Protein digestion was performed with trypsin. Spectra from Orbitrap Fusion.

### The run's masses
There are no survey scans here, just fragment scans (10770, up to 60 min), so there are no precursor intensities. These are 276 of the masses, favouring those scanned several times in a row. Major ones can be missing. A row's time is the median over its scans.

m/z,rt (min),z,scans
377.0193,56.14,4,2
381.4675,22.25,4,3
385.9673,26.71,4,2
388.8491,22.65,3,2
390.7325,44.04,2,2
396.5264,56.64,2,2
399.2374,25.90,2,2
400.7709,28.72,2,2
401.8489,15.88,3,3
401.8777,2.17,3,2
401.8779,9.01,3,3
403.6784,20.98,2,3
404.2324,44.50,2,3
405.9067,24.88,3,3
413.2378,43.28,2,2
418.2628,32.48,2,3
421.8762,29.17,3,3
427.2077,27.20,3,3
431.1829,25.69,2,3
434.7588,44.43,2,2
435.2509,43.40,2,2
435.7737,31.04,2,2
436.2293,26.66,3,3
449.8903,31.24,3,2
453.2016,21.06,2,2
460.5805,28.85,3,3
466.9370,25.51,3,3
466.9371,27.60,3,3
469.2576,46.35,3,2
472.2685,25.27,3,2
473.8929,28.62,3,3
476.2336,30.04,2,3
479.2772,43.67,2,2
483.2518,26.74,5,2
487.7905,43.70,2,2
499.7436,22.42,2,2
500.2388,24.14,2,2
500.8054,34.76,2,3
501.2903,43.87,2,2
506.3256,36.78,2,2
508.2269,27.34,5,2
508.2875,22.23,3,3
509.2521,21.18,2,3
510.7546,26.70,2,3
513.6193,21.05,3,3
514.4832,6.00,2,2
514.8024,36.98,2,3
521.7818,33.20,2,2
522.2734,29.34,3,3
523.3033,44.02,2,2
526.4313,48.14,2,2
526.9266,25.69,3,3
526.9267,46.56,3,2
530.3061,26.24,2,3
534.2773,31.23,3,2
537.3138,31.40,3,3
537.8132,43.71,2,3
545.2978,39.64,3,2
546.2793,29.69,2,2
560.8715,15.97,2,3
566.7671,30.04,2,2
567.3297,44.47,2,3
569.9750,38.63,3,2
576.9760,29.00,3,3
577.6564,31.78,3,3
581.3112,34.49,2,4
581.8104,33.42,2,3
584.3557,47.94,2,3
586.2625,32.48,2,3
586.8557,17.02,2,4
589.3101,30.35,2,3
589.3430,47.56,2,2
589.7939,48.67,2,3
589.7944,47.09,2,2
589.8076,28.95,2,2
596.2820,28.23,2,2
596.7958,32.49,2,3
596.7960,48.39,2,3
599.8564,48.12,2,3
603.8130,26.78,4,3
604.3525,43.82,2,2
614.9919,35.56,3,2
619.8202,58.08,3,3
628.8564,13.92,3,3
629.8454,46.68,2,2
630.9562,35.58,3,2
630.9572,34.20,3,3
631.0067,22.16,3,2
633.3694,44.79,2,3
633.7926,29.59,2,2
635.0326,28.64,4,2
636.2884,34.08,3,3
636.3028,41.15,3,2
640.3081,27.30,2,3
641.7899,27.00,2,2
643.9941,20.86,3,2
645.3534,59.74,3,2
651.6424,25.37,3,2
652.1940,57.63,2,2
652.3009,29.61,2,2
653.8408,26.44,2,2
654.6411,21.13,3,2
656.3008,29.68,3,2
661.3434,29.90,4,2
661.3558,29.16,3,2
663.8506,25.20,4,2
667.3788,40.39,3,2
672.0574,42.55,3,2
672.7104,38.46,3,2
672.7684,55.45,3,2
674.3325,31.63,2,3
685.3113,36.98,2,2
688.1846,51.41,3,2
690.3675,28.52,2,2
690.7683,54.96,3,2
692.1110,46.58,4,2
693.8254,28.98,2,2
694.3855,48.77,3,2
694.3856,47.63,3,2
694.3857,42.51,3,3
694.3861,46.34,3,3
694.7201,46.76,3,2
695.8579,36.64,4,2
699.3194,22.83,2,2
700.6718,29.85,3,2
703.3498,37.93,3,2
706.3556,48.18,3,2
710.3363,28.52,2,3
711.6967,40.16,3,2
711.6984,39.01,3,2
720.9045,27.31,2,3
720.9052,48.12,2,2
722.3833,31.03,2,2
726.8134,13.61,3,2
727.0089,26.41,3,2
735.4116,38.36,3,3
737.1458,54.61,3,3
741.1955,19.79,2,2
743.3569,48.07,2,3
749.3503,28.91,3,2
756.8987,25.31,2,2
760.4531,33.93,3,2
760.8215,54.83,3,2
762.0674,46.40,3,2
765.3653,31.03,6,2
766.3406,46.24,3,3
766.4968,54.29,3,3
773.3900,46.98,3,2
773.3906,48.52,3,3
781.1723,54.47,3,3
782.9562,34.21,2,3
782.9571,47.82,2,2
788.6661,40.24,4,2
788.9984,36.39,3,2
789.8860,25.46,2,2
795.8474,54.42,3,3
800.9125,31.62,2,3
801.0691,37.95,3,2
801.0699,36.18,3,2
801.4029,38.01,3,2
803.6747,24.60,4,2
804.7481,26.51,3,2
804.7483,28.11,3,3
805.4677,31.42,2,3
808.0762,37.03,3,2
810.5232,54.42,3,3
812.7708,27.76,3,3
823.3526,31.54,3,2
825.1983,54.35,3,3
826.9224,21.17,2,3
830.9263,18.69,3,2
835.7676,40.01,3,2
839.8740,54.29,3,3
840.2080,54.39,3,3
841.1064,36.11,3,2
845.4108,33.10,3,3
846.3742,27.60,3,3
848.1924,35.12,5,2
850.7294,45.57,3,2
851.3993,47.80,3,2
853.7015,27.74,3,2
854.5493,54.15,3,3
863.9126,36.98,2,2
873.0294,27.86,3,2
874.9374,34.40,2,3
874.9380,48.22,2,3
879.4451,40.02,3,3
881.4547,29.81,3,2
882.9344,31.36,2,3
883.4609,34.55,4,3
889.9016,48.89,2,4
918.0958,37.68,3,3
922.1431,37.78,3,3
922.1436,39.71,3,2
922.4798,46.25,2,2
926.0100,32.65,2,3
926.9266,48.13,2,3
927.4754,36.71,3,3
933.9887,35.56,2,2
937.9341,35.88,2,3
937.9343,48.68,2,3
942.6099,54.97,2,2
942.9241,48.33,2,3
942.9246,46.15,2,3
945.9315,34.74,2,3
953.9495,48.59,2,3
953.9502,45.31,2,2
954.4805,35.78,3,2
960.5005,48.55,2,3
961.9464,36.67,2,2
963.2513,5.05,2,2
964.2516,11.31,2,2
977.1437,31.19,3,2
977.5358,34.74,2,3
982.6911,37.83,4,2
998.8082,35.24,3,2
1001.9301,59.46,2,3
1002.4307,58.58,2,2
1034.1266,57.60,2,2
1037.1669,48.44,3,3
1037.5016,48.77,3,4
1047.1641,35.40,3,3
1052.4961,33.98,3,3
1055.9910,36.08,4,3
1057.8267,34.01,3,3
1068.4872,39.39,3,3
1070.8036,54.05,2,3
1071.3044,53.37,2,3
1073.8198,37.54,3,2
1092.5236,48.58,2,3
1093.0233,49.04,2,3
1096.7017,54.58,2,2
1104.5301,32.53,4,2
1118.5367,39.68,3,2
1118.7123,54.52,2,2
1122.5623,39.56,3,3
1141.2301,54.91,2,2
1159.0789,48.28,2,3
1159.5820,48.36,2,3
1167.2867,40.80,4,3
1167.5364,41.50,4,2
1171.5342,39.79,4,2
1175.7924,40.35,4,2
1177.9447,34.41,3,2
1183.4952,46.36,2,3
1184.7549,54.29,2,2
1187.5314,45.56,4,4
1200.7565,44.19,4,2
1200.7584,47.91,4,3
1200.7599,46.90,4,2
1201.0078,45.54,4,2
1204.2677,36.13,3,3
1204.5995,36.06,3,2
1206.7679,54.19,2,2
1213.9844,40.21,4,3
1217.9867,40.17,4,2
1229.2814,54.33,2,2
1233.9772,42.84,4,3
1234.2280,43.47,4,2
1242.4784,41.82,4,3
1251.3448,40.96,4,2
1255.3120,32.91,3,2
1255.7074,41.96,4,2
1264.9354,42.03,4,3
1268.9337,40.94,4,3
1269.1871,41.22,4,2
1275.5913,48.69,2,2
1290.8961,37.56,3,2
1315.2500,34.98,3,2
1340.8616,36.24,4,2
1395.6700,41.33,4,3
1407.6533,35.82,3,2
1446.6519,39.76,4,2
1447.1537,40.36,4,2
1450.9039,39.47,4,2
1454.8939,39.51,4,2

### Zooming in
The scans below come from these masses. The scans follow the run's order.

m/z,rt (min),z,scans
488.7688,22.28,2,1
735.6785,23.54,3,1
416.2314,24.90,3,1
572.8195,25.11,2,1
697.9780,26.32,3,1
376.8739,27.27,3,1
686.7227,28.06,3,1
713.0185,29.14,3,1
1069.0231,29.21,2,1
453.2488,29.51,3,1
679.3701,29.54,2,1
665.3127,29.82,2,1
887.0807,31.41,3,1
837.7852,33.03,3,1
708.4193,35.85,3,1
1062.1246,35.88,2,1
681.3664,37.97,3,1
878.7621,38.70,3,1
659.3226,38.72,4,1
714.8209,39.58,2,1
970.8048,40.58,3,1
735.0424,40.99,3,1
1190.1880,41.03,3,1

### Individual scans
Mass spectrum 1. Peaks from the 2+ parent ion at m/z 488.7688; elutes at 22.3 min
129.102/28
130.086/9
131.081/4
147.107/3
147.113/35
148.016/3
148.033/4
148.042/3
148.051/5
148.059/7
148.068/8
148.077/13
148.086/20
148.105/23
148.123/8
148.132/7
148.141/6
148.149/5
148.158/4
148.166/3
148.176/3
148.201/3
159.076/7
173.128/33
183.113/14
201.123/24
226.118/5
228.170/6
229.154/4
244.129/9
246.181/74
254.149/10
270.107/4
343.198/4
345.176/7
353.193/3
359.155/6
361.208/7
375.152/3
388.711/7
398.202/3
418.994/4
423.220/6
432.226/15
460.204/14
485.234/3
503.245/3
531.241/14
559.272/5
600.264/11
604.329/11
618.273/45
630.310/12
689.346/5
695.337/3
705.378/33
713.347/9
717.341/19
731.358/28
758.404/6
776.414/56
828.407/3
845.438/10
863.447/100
Assignment: ISATDKDVK
How sure: 0.99
Marked peaks: y1-H2O+ at 129.102, y1-NH3+ at 130.086, SA-CO internal at 131.081, y1+ at 147.113, SA internal at 159.076, a2+ at 173.128, b2-H2O+ at 183.113, b2+ at 201.123, y2-H2O+ at 228.170, y2-NH3+ at 229.154, DK internal at 244.129, y2+ at 246.181, b3-H2O+ at 254.149, y3-H2O+ at 343.198, TDK internal at 345.176, y6++ at 353.193, DKD internal at 359.155, y3+ at 361.208, SATD internal at 375.152, y7++ at 388.711, y8-H2O++ at 423.220, y8++ at 432.226, TDKD internal at 460.204, y5+ at 604.329, y6+ at 705.378, b7-H2O+ at 713.347, b7+ at 731.358, y7-H2O+ at 758.404, y7+ at 776.414, y8-H2O+ at 845.438, y8+ at 863.447

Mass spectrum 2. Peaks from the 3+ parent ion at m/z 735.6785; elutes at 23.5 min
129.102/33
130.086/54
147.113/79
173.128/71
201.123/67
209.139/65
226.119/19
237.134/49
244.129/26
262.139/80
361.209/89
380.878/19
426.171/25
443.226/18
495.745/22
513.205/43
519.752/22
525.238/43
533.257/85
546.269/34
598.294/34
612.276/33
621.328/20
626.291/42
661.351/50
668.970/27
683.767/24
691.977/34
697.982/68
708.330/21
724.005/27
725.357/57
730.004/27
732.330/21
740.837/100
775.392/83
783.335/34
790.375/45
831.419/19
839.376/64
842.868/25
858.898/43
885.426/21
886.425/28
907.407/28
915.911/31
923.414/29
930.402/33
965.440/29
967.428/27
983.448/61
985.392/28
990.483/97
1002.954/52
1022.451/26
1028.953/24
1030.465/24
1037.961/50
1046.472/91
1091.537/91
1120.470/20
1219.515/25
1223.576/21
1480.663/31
Assignment: ISSSNHVGNSMTSQNKGDVDK
How sure: 0.99
Marked peaks: y1-H2O+ at 129.102, y1-NH3+ at 130.086, y1+ at 147.113, a2+ at 173.128, b2+ at 201.123, HV-CO internal at 209.139, HV internal at 237.134, y2-H2O+ at 244.129, y2+ at 262.139, y3+ at 361.209, SSNH internal at 426.171, y8-H2O++ at 443.226, y9++ at 495.745, y5+ at 533.257, y10++ at 546.269, a6+ at 598.294, b6+ at 626.291, y6+ at 661.351, y19+++ at 668.970, y20+++ at 697.982, b7-NH3+ at 708.330, b7+ at 725.357, parent-NH3+++ at 730.004, y14-NH3++ at 732.330, y14++ at 740.837, y7+ at 775.392, y15++ at 790.375, y16++ at 858.898, y8-NH3+ at 886.425, y17-NH3++ at 907.407, b10-H2O+ at 965.440, b10+ at 983.448, y9+ at 990.483, y19++ at 1002.954, y20-NH3++ at 1037.961, y20++ at 1046.472, y10+ at 1091.537, y14+ at 1480.663

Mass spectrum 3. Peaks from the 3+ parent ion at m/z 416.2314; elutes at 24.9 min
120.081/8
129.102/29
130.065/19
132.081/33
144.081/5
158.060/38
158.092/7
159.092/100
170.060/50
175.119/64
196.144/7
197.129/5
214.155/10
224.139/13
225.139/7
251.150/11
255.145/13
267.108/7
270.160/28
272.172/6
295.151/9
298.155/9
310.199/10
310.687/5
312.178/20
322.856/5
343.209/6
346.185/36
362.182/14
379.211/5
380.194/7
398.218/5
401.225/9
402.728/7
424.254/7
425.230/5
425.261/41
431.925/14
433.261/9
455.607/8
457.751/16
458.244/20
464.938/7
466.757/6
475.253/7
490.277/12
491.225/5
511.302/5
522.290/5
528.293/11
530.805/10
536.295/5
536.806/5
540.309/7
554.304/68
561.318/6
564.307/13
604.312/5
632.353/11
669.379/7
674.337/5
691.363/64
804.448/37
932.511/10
Assignment: WKQLHELHR
How sure: 0.99
Marked peaks: b2++ at 158.092, immonium W at 159.092, y1+ at 175.119, LH internal at 251.150, HE internal at 267.108, y2-NH3+ at 295.151, b2-NH3+ at 298.155, y2+ at 312.178, y5++ at 346.185, LHE-H2O internal at 362.182, QLH internal at 379.211, LHE internal at 380.194, y6++ at 402.728, b3-H2O+ at 425.230, y3+ at 425.261, y7-H2O++ at 457.751, y7-NH3++ at 458.244, y7++ at 466.757, y8-NH3++ at 522.290, y8++ at 530.805, y4-H2O+ at 536.295, y4+ at 554.304, y5-NH3+ at 674.337, y5+ at 691.363, y6+ at 804.448, y7+ at 932.511

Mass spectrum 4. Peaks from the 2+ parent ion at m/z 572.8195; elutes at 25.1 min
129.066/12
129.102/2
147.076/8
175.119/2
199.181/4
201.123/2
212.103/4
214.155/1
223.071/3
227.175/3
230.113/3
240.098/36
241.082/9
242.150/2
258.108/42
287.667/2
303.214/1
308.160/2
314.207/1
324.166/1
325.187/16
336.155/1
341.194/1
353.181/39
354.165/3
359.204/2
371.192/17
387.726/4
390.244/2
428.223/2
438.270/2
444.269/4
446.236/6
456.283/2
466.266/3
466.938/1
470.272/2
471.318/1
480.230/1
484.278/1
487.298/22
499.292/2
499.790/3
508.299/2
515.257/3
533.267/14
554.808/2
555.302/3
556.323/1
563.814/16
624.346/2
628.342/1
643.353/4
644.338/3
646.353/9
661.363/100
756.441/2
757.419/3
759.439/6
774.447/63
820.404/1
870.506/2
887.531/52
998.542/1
Assignment: EQLLSSPSRK
How sure: 0.99
Marked peaks: y1-H2O+ at 129.102, LL-CO internal at 199.181, LS internal at 201.123, QL-CO internal at 214.155, LL internal at 227.175, a2+ at 230.113, b2-H2O+ at 240.098, b2-NH3+ at 241.082, QL internal at 242.150, b2+ at 258.108, y5++ at 287.667, y2+ at 303.214, LLS internal at 314.207, PSR internal at 341.194, b3-H2O+ at 353.181, b3-NH3+ at 354.165, b3+ at 371.192, y7++ at 387.726, y3+ at 390.244, SPSR internal at 428.223, y8++ at 444.269, a4+ at 456.283, b4-H2O+ at 466.266, y4-NH3+ at 470.272, b4+ at 484.278, y4+ at 487.298, y9-H2O++ at 499.292, y9-NH3++ at 499.790, y9++ at 508.299, y5-H2O+ at 556.323, parent-H2O++ at 563.814, y6-H2O+ at 643.353, y6-NH3+ at 644.338, y6+ at 661.363, y7-H2O+ at 756.441, y7-NH3+ at 757.419, y7+ at 774.447, y8-NH3+ at 870.506, y8+ at 887.531

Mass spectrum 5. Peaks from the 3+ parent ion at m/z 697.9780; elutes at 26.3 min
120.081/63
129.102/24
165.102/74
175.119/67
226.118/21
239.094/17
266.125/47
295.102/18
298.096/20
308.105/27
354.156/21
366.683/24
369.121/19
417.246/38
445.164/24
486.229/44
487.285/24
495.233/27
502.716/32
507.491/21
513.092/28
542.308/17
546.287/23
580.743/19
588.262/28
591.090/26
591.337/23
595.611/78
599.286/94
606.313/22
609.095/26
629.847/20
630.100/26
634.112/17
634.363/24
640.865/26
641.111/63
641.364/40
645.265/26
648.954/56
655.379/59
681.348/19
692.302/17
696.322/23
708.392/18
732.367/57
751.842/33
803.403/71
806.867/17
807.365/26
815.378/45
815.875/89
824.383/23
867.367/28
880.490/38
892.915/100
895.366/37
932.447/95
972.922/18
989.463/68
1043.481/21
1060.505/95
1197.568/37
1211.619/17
Assignment: FC[Carbamidomethyl]HQQGHHQEAWEIER
How sure: 0.99
Marked peaks: immonium F at 120.081, y1+ at 175.119, HQ internal at 266.125, C[Carbamidomethyl]H internal at 298.096, b2+ at 308.105, y5++ at 366.683, y3+ at 417.246, b3+ at 445.164, y4+ at 546.287, b9++ at 580.743, y14+++ at 595.611, y9++ at 599.286, b10++ at 645.265, y15+++ at 648.954, parent-NH3+++ at 692.302, y11++ at 696.322, y5+ at 732.367, y12-NH3++ at 751.842, y6+ at 803.403, y13-H2O++ at 815.378, y13-NH3++ at 815.875, y13++ at 824.383, a7+ at 867.367, y14++ at 892.915, b7+ at 895.366, y7+ at 932.447, y15++ at 972.922, y8-NH3+ at 1043.481, y8+ at 1060.505, y9+ at 1197.568

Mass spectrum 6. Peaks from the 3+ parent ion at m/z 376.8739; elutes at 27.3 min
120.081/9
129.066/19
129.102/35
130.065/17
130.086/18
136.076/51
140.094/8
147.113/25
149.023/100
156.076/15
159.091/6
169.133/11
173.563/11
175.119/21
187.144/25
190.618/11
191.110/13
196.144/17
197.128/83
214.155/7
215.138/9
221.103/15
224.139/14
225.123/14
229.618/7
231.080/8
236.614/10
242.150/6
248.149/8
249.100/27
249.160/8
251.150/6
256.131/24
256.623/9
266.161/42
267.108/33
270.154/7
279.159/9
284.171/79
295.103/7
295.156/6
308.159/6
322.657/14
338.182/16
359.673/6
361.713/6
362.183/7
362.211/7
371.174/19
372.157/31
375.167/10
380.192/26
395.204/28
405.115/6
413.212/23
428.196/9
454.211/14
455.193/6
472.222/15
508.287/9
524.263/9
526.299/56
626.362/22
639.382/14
Assignment: QIM[Oxidation]TIIEHK
How sure: 0.99
Marked peaks: y1-H2O+ at 129.102, y1-NH3+ at 130.086, y1+ at 147.113, a2+ at 214.155, b2-H2O+ at 224.139, b2-NH3+ at 225.123, b2+ at 242.150, y2-H2O+ at 266.161, y2+ at 284.171, y6-H2O++ at 361.713, IEH-H2O internal at 362.183, b3-H2O+ at 371.174, b3-NH3+ at 372.157, IEH internal at 380.192, y3-H2O+ at 395.204, y3+ at 413.212, b4-H2O+ at 472.222, y4-H2O+ at 508.287, y4+ at 526.299, y5+ at 639.382

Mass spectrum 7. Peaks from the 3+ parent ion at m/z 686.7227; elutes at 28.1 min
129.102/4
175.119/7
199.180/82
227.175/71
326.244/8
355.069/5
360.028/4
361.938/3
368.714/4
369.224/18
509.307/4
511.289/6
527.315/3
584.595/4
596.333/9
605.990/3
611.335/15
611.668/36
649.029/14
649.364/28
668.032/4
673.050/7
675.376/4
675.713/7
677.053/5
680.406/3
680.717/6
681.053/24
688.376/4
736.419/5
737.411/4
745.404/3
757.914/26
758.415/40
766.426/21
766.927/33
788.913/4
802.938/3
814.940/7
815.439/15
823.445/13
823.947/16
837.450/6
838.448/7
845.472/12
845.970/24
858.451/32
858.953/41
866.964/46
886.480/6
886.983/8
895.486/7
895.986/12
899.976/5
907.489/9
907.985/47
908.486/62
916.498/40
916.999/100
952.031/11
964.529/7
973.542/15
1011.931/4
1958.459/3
Assignment: IIVSNPSRPLSSAGPGRPPR
How sure: 0.90
Marked peaks: y1+ at 175.119, a2+ at 199.180, b2+ at 227.175, b3+ at 326.244, y7++ at 368.714, y3+ at 369.224, b5-H2O+ at 509.307, b5+ at 527.315, y12++ at 596.333, y18+++ at 611.335, y19+++ at 649.029, y19+++ 13C at 649.364, parent-H2O+++ at 680.717, parent-NH3+++ at 681.053, y7+ at 736.419, y15-NH3++ at 757.914, b16-H2O++ at 758.415, y15++ at 766.426, y15++ 13C at 766.927, y16-NH3++ at 814.940, y16++ at 823.445, y16++ 13C at 823.947, b17++ at 845.472, y17-NH3++ at 858.451, y17-NH3++ 13C at 858.953, y17++ at 866.964, y18-H2O++ at 907.489, y18-NH3++ at 907.985, y18-NH3++ 13C at 908.486, y18++ at 916.498, y19-NH3++ at 964.529

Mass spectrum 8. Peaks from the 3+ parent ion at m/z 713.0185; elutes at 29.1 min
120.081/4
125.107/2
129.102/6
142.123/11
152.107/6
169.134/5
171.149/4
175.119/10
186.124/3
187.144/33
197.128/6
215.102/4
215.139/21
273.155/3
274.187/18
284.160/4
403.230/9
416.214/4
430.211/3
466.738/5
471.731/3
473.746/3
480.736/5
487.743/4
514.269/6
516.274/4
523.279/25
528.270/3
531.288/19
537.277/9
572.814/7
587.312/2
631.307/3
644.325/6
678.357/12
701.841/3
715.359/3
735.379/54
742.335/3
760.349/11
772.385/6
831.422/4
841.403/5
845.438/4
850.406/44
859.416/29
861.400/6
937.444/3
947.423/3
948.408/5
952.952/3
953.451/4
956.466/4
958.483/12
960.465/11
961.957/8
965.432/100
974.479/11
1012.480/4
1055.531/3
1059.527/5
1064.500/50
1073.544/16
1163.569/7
Assignment: LTSGKKDDEVVDDGFQEVR
How sure: 0.99
Marked peaks: immonium F at 120.081, y1+ at 175.119, GK internal at 186.124, a2+ at 187.144, b2-H2O+ at 197.128, VD internal at 215.102, b2+ at 215.139, SGK internal at 273.155, y2+ at 274.187, b3-H2O+ at 284.160, y3+ at 403.230, b9++ at 487.743, b10-H2O++ at 528.270, y4+ at 531.288, b10++ at 537.277, b12++ at 644.325, y5+ at 678.357, b13++ at 701.841, y6+ at 735.379, b8+ at 845.438, y7+ at 850.406, y8-H2O+ at 947.423, y8-NH3+ at 948.408, y17-H2O++ at 952.952, y17-NH3++ at 953.451, b9-H2O+ at 956.466, y17++ at 961.957, y8+ at 965.432, b9+ at 974.479, y18++ at 1012.480, b10-H2O+ at 1055.531, y9+ at 1064.500, b10+ at 1073.544, y10+ at 1163.569

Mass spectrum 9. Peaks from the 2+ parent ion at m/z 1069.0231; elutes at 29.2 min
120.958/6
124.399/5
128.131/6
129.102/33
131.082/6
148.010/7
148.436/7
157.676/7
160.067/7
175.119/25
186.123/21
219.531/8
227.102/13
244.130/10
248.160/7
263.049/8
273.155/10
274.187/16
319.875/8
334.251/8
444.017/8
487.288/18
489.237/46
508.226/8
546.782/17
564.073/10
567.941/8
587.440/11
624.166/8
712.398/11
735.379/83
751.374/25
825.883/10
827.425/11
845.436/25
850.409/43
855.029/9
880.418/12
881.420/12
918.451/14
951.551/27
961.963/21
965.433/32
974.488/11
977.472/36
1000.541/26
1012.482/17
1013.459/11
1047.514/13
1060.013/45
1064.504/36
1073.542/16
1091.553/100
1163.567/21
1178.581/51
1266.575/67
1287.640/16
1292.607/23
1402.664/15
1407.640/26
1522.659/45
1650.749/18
Same neutral mass as scan 8, at another charge and at about the same time. The peaks in common include that scan's y2+, y6+, y7+, y8+, y9+, y10+, y17++ and y18++.
Assignment: LTSGKKDDEVVDDGFQEVR
How sure: 0.99
Marked peaks: y1+ at 175.119, GK internal at 186.123, KD internal at 244.130, SGK internal at 273.155, y2+ at 274.187, b5+ at 487.288, b7-H2O+ at 712.398, y6+ at 735.379, y14++ at 825.883, b8-H2O+ at 827.425, b8+ at 845.436, y7+ at 850.409, y15-NH3++ at 881.420, y16++ at 918.451, y17++ at 961.963, y8+ at 965.433, b9+ at 974.488, y18++ at 1012.482, parent-H2O++ at 1060.013, y9+ at 1064.504, b10+ at 1073.542, y10+ at 1163.567, b12+ at 1287.640, y11+ at 1292.607, b13+ at 1402.664, y12+ at 1407.640, y13+ at 1522.659, y14+ at 1650.749

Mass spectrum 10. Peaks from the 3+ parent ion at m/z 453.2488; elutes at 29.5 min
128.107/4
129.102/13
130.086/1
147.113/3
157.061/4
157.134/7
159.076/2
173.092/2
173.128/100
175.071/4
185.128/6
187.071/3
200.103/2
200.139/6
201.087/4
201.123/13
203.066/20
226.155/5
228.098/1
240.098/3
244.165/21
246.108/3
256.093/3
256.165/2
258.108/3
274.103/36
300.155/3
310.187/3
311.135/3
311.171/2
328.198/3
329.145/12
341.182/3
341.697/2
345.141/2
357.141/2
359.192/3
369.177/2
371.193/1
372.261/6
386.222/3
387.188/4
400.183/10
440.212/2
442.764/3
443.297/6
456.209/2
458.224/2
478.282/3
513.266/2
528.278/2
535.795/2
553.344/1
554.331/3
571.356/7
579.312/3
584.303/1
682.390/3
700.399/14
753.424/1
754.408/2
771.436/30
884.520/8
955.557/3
Assignment: SLSDALAEQAKPK
How sure: 0.99
Marked peaks: y1-H2O+ at 129.102, y1-NH3+ at 130.086, y1+ at 147.113, AL-CO internal at 157.134, DA-CO internal at 159.076, AE-CO internal at 173.092, a2+ at 173.128, SD-CO internal at 175.071, AL internal at 185.128, DA internal at 187.071, QA internal at 200.103, AK internal at 200.139, AE internal at 201.087, b2+ at 201.123, SD internal at 203.066, y2-H2O+ at 226.155, EQ-H2O internal at 240.098, y2+ at 244.165, SDA-H2O internal at 256.093, ALA internal at 256.165, EQ internal at 258.108, SDA internal at 274.103, DAL internal at 300.155, AEQ-H2O internal at 311.135, QAK internal at 328.198, AEQ internal at 329.145, y6-H2O++ at 341.697, DALA internal at 371.193, y3+ at 372.261, y7++ at 386.222, LSDA internal at 387.188, AEQA internal at 400.183, y8++ at 442.764, y4+ at 443.297, b5-H2O+ at 456.209, y9++ at 478.282, y10++ at 535.795, y5-NH3+ at 554.331, y5+ at 571.356, y11++ at 579.312, y6-H2O+ at 682.390, y6+ at 700.399, y7-H2O+ at 753.424, y7-NH3+ at 754.408, y7+ at 771.436, y8+ at 884.520, y9+ at 955.557

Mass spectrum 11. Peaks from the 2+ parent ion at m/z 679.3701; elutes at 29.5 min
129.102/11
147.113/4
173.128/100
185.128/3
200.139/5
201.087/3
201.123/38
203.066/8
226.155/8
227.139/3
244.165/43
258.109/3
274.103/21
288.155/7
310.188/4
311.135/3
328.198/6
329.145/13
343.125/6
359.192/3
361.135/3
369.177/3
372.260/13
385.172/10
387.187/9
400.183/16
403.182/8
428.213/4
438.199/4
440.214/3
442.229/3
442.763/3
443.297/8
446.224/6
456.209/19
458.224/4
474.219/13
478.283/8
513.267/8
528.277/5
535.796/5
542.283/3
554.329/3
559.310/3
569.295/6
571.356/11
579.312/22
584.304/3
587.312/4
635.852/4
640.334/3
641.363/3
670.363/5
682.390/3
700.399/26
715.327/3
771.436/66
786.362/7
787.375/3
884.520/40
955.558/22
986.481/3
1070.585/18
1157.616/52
The same neutral mass as scan 10, at another charge and at about the same time. Shared peaks include scan 10's y6+, y7+, y8+, y8++, y9+, y9++, y10++ and y11++.
Assignment: SLSDALAEQAKPK
How sure: 0.99
Marked peaks: y1-H2O+ at 129.102, y1+ at 147.113, a2+ at 173.128, AL internal at 185.128, AK internal at 200.139, AE internal at 201.087, b2+ at 201.123, SD internal at 203.066, y2-H2O+ at 226.155, y2-NH3+ at 227.139, y2+ at 244.165, EQ internal at 258.109, SDA internal at 274.103, b3+ at 288.155, AEQ-H2O internal at 311.135, QAK internal at 328.198, AEQ internal at 329.145, y3+ at 372.260, b4-H2O+ at 385.172, LSDA internal at 387.187, AEQA internal at 400.183, b4+ at 403.182, LAEQ internal at 442.229, y8++ at 442.763, y4+ at 443.297, a5+ at 446.224, b5-H2O+ at 456.209, b5+ at 474.219, y9++ at 478.283, y10++ at 535.796, y5-NH3+ at 554.329, b6-H2O+ at 569.295, y5+ at 571.356, y11++ at 579.312, y12++ at 635.852, b7-H2O+ at 640.334, parent-H2O++ at 670.363, y6-H2O+ at 682.390, y6+ at 700.399, y7+ at 771.436, y8+ at 884.520, y9+ at 955.558, b10+ at 986.481, y10+ at 1070.585, y11+ at 1157.616

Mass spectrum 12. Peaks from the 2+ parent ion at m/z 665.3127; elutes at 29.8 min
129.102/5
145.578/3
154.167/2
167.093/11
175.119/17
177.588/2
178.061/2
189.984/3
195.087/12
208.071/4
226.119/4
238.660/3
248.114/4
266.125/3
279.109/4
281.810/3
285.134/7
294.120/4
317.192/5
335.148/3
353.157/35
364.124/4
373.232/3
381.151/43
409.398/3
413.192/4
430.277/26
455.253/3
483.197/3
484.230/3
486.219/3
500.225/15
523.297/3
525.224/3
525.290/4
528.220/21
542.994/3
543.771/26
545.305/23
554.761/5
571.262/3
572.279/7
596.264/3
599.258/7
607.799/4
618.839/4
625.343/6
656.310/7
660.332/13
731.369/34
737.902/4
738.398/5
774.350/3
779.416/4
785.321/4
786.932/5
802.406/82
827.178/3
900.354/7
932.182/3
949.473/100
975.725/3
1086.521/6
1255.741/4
Assignment: DAGHFAADDIAAR
How sure: 0.99
Marked peaks: GH-CO internal at 167.093, y1+ at 175.119, GH internal at 195.087, AGH internal at 266.125, HF internal at 285.134, y3+ at 317.192, a4+ at 353.157, b4+ at 381.151, AGHF internal at 413.192, y4+ at 430.277, a5+ at 500.225, b5+ at 528.220, y10++ at 543.771, y5+ at 545.305, a6+ at 571.262, y11++ at 572.279, b6+ at 599.258, y12++ at 607.799, parent-H2O++ at 656.310, y6+ at 660.332, y7+ at 731.369, b8+ at 785.321, y8+ at 802.406, b9+ at 900.354, y9+ at 949.473

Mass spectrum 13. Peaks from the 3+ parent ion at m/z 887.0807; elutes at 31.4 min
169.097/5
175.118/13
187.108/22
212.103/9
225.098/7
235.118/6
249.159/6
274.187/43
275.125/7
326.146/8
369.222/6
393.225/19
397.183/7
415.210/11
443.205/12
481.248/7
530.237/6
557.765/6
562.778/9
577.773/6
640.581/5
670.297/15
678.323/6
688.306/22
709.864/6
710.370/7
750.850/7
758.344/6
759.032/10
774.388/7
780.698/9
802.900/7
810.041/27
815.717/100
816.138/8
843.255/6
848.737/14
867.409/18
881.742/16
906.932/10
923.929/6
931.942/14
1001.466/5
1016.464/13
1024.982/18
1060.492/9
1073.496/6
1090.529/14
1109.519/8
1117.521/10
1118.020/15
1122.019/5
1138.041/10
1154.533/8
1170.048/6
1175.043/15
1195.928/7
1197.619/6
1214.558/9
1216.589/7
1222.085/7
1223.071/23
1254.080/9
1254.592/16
Assignment: DVPNNAWEEGEYRGGAEPYRPPR
How sure: 0.99
Marked peaks: y1+ at 175.118, a2+ at 187.108, PNN internal at 326.146, y3+ at 369.222, y6++ at 393.225, PNNA internal at 397.183, y12++ at 709.864, y12++ 13C at 710.370, y13++ at 774.388, y14++ at 802.900, y21+++ at 815.717, y22+++ at 848.737, y15++ at 867.409, y16++ at 931.942, y17-NH3++ at 1016.464, y17++ at 1024.982, y18++ at 1060.492, y19++ at 1117.521, y19++ 13C at 1118.020, y21-NH3++ at 1214.558, y21++ at 1223.071

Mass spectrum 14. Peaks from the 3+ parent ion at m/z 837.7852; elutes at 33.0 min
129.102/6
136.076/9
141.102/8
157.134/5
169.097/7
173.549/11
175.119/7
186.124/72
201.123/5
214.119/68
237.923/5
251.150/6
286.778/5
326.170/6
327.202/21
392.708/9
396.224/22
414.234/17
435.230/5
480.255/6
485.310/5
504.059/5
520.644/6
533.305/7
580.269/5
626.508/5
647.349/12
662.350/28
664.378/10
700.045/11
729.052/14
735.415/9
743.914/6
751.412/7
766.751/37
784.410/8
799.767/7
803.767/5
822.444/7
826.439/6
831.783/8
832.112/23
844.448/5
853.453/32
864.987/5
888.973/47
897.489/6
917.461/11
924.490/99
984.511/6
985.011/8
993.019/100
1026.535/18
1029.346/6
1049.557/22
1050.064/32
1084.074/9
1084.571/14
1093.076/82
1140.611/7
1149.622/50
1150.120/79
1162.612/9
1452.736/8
Assignment: NVLSLHAAPRPTLDELHNASLSR
How sure: 0.99
Marked peaks: AP-CO internal at 141.102, AP internal at 169.097, y1+ at 175.119, a2+ at 186.124, LS internal at 201.123, b2+ at 214.119, LH internal at 251.150, b3+ at 327.202, y7++ at 392.708, b4-H2O+ at 396.224, b4+ at 414.234, y5+ at 533.305, y6+ at 647.349, b6+ at 664.378, y20+++ at 729.052, b7+ at 735.415, y21+++ at 766.751, y7+ at 784.410, y22+++ at 799.767, parent-H2O+++ at 831.783, parent-NH3+++ at 832.112, y15-H2O++ at 844.448, y15++ at 853.453, y16++ at 888.973, y8+ at 897.489, y17++ at 924.490, y18-NH3++ at 984.511, y18-NH3++ 13C at 985.011, y18++ at 993.019, y9+ at 1026.535, y19++ at 1049.557, y19++ 13C at 1050.064, y20-H2O++ at 1084.074, y20-NH3++ at 1084.571, y20++ at 1093.076, y21-H2O++ at 1140.611, y21++ at 1149.622, y21++ 13C at 1150.120, y13+ at 1452.736

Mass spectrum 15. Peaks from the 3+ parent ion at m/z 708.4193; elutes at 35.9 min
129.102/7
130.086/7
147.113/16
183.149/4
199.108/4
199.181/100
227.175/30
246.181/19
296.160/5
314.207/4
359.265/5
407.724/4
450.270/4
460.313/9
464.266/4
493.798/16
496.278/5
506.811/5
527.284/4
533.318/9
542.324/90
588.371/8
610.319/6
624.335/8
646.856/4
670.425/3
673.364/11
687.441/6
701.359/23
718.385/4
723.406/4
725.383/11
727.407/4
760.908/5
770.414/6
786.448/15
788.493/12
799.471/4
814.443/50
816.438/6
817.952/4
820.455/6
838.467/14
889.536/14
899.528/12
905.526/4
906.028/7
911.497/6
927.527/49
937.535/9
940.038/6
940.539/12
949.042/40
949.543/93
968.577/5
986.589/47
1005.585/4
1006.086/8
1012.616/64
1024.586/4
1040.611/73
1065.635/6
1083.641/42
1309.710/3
Assignment: LISSLREQLPPTTVQTIVK
How sure: 0.99
Marked peaks: y1-H2O+ at 129.102, y1-NH3+ at 130.086, y1+ at 147.113, PT internal at 199.108, a2+ at 199.181, b2+ at 227.175, y2+ at 246.181, PPT internal at 296.160, b3+ at 314.207, y3+ at 359.265, y4+ at 460.313, b8++ at 464.266, y9++ at 493.798, PPTTV internal at 496.278, PTTVQ internal at 527.284, y10-H2O++ at 533.318, y10++ at 542.324, y5+ at 588.371, PPTTVQ internal at 624.335, b6+ at 670.425, y6+ at 687.441, y7+ at 788.493, b7+ at 799.471, y8+ at 889.536, a8+ at 899.528, y16++ at 905.526, y16++ 13C at 906.028, b8+ at 927.527, y17-H2O++ at 940.038, y17-H2O++ 13C at 940.539, y17++ at 949.042, y9-H2O+ at 968.577, y9+ at 986.589, y18++ at 1005.585, y18++ 13C at 1006.086, a9+ at 1012.616, b9+ at 1040.611, y10-H2O+ at 1065.635, y10+ at 1083.641

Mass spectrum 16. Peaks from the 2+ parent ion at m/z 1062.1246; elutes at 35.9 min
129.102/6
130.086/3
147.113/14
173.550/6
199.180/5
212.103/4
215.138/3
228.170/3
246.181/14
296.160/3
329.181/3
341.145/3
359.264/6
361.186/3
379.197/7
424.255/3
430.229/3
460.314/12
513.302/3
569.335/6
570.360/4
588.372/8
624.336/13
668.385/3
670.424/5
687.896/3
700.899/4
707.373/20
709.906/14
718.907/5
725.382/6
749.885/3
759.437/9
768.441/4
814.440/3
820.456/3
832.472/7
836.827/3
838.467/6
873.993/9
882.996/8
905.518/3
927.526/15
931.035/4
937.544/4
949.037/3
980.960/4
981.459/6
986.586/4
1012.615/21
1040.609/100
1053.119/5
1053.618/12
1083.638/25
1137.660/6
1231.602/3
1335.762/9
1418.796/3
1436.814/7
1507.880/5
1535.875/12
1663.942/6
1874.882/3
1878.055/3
The same neutral mass as scan 15, in a different charge state and at about the same time. Recurring here: scan 15's y2+, y3+, y4+, y5+, y9+, y10+, y16++ and y17++.
Assignment: LISSLREQLPPTTVQTIVK
How sure: 0.99
Marked peaks: y1-H2O+ at 129.102, y1-NH3+ at 130.086, y1+ at 147.113, a2+ at 199.180, TI internal at 215.138, y2-H2O+ at 228.170, y2+ at 246.181, PPT internal at 296.160, TVQ internal at 329.181, y3+ at 359.264, TTVQ internal at 430.229, y4+ at 460.314, b10++ at 569.335, y5-H2O+ at 570.360, y5+ at 588.372, PPTTVQ internal at 624.336, b12++ at 668.385, b6+ at 670.424, b13-H2O++ at 709.906, b13++ at 718.907, b14-H2O++ at 759.437, b14++ at 768.441, b15++ at 832.472, b16-H2O++ at 873.993, b16++ at 882.996, y16++ at 905.518, b8+ at 927.526, y17++ at 949.037, y9+ at 986.586, a9+ at 1012.615, b9+ at 1040.609, parent-H2O++ at 1053.119, parent-NH3++ at 1053.618, y10+ at 1083.638, b10+ at 1137.660, b12+ at 1335.762, b13-H2O+ at 1418.796, b13+ at 1436.814, a14+ at 1507.880, b14+ at 1535.875, b15+ at 1663.942, b17+ at 1878.055

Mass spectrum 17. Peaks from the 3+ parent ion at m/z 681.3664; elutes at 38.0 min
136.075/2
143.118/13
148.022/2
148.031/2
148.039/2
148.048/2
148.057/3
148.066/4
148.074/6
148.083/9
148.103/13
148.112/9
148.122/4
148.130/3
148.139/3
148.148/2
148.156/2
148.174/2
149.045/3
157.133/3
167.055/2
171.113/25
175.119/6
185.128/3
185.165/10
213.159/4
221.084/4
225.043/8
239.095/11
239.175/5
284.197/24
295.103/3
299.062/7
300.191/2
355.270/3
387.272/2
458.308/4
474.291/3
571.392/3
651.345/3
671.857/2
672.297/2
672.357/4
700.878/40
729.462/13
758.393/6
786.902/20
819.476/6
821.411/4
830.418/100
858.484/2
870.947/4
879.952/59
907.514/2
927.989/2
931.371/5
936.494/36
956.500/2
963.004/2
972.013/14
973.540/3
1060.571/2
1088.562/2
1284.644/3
Assignment: VALVSGDVGRDEDSALALVR
How sure: 0.99
Marked peaks: a2+ at 143.118, AL-CO internal at 157.133, b2+ at 171.113, y1+ at 175.119, AL internal at 185.128, LV-CO internal at 185.165, LV internal at 213.159, b3+ at 284.197, LVS internal at 300.191, y3+ at 387.272, y4+ at 458.308, y5+ at 571.392, y12++ at 651.345, y13++ at 700.878, y7+ at 729.462, y14++ at 758.393, y15++ at 786.902, y16-H2O++ at 821.411, y16++ at 830.418, y17-H2O++ at 870.947, y17++ at 879.952, y18-NH3++ at 927.989, y18++ at 936.494, y9-NH3+ at 956.500, y19-H2O++ at 963.004, y19++ at 972.013, y10+ at 1088.562, y12-NH3+ at 1284.644

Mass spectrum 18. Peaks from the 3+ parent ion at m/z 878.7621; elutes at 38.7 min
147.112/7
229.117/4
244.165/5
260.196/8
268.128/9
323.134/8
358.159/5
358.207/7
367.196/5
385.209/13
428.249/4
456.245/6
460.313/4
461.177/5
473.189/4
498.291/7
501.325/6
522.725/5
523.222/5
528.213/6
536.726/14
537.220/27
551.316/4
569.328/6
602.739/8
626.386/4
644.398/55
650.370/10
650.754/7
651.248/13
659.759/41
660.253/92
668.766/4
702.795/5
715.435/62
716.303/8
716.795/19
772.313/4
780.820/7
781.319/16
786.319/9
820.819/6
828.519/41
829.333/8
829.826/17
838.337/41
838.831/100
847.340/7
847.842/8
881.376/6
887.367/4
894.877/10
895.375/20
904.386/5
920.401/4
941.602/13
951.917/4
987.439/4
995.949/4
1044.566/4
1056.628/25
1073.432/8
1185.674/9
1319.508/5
Assignment: QPDHSTHTGEMDLEDLIAPSTVIK
How sure: 0.90
Marked peaks: y1+ at 147.112, DL internal at 229.117, y2+ at 260.196, b3-H2O+ at 323.134, DLE internal at 358.159, PSTV internal at 385.209, y4+ at 460.313, b4-NH3+ at 461.177, DLED internal at 473.189, PSTVI internal at 498.291, b10-H2O++ at 536.726, b10-NH3++ at 537.220, b11-NH3++ at 602.739, y6-H2O+ at 626.386, y6+ at 644.398, b12-H2O++ at 659.759, b12-NH3++ at 660.253, b12++ at 668.766, y7+ at 715.435, b13-H2O++ at 716.303, b13-NH3++ at 716.795, b14-H2O++ at 780.820, b14-NH3++ at 781.319, b7-NH3+ at 786.319, y8+ at 828.519, b15-H2O++ at 838.337, b15-NH3++ at 838.831, b15++ at 847.340, b15++ 13C at 847.842, b8-NH3+ at 887.367, b16-H2O++ at 894.877, b16-NH3++ at 895.375, b8+ at 904.386, y9+ at 941.602, b17-NH3++ at 951.917, b18-NH3++ at 987.439, b18++ at 995.949, y10+ at 1056.628, b10-NH3+ at 1073.432, y11+ at 1185.674

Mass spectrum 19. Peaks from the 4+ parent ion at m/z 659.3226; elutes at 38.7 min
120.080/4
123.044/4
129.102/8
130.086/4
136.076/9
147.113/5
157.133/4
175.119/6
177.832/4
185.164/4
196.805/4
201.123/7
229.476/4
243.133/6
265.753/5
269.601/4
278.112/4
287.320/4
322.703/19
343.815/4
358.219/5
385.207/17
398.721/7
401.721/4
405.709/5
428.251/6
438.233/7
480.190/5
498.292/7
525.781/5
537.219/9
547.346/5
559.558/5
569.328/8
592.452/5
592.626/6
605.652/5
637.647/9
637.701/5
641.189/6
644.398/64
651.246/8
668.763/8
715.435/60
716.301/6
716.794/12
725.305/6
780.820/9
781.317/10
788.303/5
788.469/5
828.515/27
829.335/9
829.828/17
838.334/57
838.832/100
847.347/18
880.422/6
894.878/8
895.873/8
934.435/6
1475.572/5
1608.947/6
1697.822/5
The same neutral mass as scan 18, at another charge and at about the same time. The peaks in common include that scan's b12++, b15++, y1+, y6+, y7+ and y8+.
Assignment: QPDHSTHTGEMDLEDLIAPSTVIK
How sure: 0.90
Marked peaks: y1-H2O+ at 129.102, y1-NH3+ at 130.086, y1+ at 147.113, TV internal at 201.123, LE internal at 243.133, y6++ at 322.703, y7++ at 358.219, PSTV internal at 385.207, PSTVI internal at 498.292, b10-NH3++ at 537.219, y5+ at 547.346, y6+ at 644.398, b12++ at 668.763, y7+ at 715.435, b13-H2O++ at 716.301, b13-NH3++ at 716.794, b13++ at 725.305, b14-H2O++ at 780.820, b14-NH3++ at 781.317, y8+ at 828.515, b15-H2O++ at 838.334, b15-NH3++ at 838.832, b15++ at 847.347, b16-H2O++ at 894.878

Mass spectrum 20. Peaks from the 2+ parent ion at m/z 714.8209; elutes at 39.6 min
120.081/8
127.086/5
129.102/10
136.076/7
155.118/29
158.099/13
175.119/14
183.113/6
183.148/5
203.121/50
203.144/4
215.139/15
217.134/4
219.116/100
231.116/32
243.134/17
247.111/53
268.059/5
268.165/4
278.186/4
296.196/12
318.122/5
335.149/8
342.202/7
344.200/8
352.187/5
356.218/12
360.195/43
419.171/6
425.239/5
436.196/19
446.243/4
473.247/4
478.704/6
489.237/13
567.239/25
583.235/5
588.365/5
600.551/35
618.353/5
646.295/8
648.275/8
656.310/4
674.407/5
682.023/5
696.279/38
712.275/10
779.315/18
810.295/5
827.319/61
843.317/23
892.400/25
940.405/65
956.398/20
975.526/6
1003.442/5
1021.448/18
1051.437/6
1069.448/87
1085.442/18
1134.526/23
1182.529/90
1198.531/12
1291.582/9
Assignment: M[Oxidation]VLELMEMTC[Carbamidomethyl]R
How sure: 0.99
Marked peaks: y1+ at 175.119, b2-CH4SO+ at 183.113, LE-CO internal at 215.139, a2+ at 219.116, LE internal at 243.134, b2+ at 247.111, b3-CH4SO+ at 296.196, y2-NH3+ at 318.122, y2+ at 335.149, VLE internal at 342.202, LEL internal at 356.218, b3+ at 360.195, y3-NH3+ at 419.171, b4-CH4SO+ at 425.239, y3+ at 436.196, b4+ at 489.237, y4+ at 567.239, y5+ at 696.279, y6-NH3+ at 810.295, y6+ at 827.319, y7+ at 940.405, y8-H2O+ at 1051.437, y8+ at 1069.448, y9+ at 1182.529

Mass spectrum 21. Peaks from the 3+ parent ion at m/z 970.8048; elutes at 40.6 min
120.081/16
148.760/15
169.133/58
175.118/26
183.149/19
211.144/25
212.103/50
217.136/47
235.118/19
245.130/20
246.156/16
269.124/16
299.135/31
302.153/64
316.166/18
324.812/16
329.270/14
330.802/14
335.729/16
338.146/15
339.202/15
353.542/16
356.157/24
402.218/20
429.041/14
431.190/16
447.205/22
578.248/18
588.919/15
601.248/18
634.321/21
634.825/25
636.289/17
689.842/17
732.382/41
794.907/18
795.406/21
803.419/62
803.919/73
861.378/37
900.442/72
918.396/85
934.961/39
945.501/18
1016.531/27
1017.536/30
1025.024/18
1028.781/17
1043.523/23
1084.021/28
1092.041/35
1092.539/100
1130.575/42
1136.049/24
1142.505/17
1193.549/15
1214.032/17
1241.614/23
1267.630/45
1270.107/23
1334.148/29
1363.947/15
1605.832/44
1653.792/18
Assignment: LMGAGPNSPFAMMPLQHNANVANMGLAR
How sure: 0.90
Marked peaks: immonium F at 120.081, y1+ at 175.118, a2+ at 217.136, b2+ at 245.130, y2+ at 246.156, GPN internal at 269.124, PNS internal at 299.135, b3+ at 302.153, PFA internal at 316.166, PLQ internal at 339.202, GPNS internal at 356.157, PFAM internal at 447.205, PFAMM internal at 578.248, y12++ at 634.321, y12++ 13C at 634.825, y13-NH3++ at 689.842, y7+ at 732.382, y15-NH3++ at 794.907, y15-NH3++ 13C at 795.406, y15++ at 803.419, y15++ 13C at 803.919, y9+ at 945.501, y10+ at 1016.531, y10+ 13C at 1017.536, y19++ at 1043.523, y20++ at 1092.041, y11+ at 1130.575, y12+ at 1267.630, y15+ at 1605.832

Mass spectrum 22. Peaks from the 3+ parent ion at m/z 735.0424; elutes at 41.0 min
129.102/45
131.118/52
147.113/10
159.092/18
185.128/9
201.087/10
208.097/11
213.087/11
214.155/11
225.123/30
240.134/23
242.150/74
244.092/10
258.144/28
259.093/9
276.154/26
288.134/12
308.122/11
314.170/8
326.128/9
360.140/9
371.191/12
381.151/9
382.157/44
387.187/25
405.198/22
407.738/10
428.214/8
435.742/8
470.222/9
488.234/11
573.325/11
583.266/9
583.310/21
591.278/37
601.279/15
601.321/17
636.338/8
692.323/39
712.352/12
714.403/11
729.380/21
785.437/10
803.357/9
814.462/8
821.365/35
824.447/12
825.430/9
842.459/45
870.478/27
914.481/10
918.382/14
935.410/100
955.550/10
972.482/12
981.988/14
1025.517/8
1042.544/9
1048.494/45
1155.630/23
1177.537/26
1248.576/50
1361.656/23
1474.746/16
Assignment: LQETEKIIAELNETWEEK
How sure: 0.99
Marked peaks: y1-H2O+ at 129.102, y1+ at 147.113, immonium W at 159.092, IA internal at 185.128, AE internal at 201.087, a2+ at 214.155, b2-NH3+ at 225.123, b2+ at 242.150, NE internal at 244.092, y2-H2O+ at 258.144, EE internal at 259.093, y2+ at 276.154, TW internal at 288.134, IAE internal at 314.170, ETE internal at 360.140, b3+ at 371.191, y3-H2O+ at 387.187, y3+ at 405.198, AELN internal at 428.214, ETEK internal at 488.234, b5-H2O+ at 583.266, y4+ at 591.278, b5+ at 601.279, y5+ at 692.323, b6-NH3+ at 712.352, b6+ at 729.380, y6-H2O+ at 803.357, a7+ at 814.462, y6+ at 821.365, b7-H2O+ at 824.447, b7-NH3+ at 825.430, b7+ at 842.459, y7-NH3+ at 918.382, y7+ at 935.410, b8+ at 955.550, y16-H2O++ at 972.482, y8+ at 1048.494, b10+ at 1155.630, y9+ at 1177.537, y10+ at 1248.576, y11+ at 1361.656, y12+ at 1474.746

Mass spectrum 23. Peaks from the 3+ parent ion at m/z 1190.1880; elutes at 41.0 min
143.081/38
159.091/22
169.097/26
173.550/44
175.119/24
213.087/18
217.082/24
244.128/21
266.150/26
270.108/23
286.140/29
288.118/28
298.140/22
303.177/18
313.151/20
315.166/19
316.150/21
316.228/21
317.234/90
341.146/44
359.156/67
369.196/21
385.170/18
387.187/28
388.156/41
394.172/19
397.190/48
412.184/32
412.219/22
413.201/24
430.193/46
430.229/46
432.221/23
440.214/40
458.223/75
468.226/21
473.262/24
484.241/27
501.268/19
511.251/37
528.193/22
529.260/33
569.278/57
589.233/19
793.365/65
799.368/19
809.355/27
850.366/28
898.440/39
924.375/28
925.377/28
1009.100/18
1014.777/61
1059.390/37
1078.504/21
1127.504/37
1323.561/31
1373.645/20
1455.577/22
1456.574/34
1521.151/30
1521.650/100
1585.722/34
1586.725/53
Assignment: AATDVAPPAMPEADDWETDPDFVNDVTEHEQR
How sure: 0.90
Marked peaks: b2+ at 143.081, immonium W at 159.091, y1+ at 175.119, b3+ at 244.128, APP internal at 266.150, ATD-H2O internal at 270.108, DVA internal at 286.140, ATD internal at 288.118, PEA internal at 298.140, y2+ at 303.177, TDV internal at 316.150, b4-H2O+ at 341.146, b4+ at 359.156, ATDV internal at 387.187, PPAM internal at 397.190, NDVT internal at 430.193, a5+ at 430.229, y3+ at 432.221, b5-H2O+ at 440.214, b5+ at 458.223, a6+ at 501.268, b6-H2O+ at 511.251, PEADD internal at 528.193, b6+ at 529.260, y4+ at 569.278, y13++ at 793.365, y6+ at 799.368, y7+ at 898.440, y9+ at 1127.504, y11+ at 1373.645, y13+ at 1585.722, y13+ 13C at 1586.725

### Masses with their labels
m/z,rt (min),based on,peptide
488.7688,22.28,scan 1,ISATDKDVK
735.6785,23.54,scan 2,ISSSNHVGNSMTSQNKGDVDK
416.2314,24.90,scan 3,WKQLHELHR
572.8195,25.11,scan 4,EQLLSSPSRK
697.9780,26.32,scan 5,FC[Carbamidomethyl]HQQGHHQEAWEIER
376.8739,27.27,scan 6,QIM[Oxidation]TIIEHK
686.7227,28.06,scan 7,IIVSNPSRPLSSAGPGRPPR
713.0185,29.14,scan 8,LTSGKKDDEVVDDGFQEVR
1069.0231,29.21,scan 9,LTSGKKDDEVVDDGFQEVR
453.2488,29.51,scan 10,SLSDALAEQAKPK
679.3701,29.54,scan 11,SLSDALAEQAKPK
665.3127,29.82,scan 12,DAGHFAADDIAAR
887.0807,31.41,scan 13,DVPNNAWEEGEYRGGAEPYRPPR
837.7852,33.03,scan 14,NVLSLHAAPRPTLDELHNASLSR
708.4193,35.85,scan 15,LISSLREQLPPTTVQTIVK
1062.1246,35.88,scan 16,LISSLREQLPPTTVQTIVK
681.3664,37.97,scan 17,VALVSGDVGRDEDSALALVR
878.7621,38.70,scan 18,QPDHSTHTGEMDLEDLIAPSTVIK
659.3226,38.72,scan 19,QPDHSTHTGEMDLEDLIAPSTVIK
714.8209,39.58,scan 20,M[Oxidation]VLELMEMTC[Carbamidomethyl]R
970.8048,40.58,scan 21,LMGAGPNSPFAMMPLQHNANVANMGLAR
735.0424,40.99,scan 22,LQETEKIIAELNETWEEK
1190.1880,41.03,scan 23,AATDVAPPAMPEADDWETDPDFVNDVTEHEQR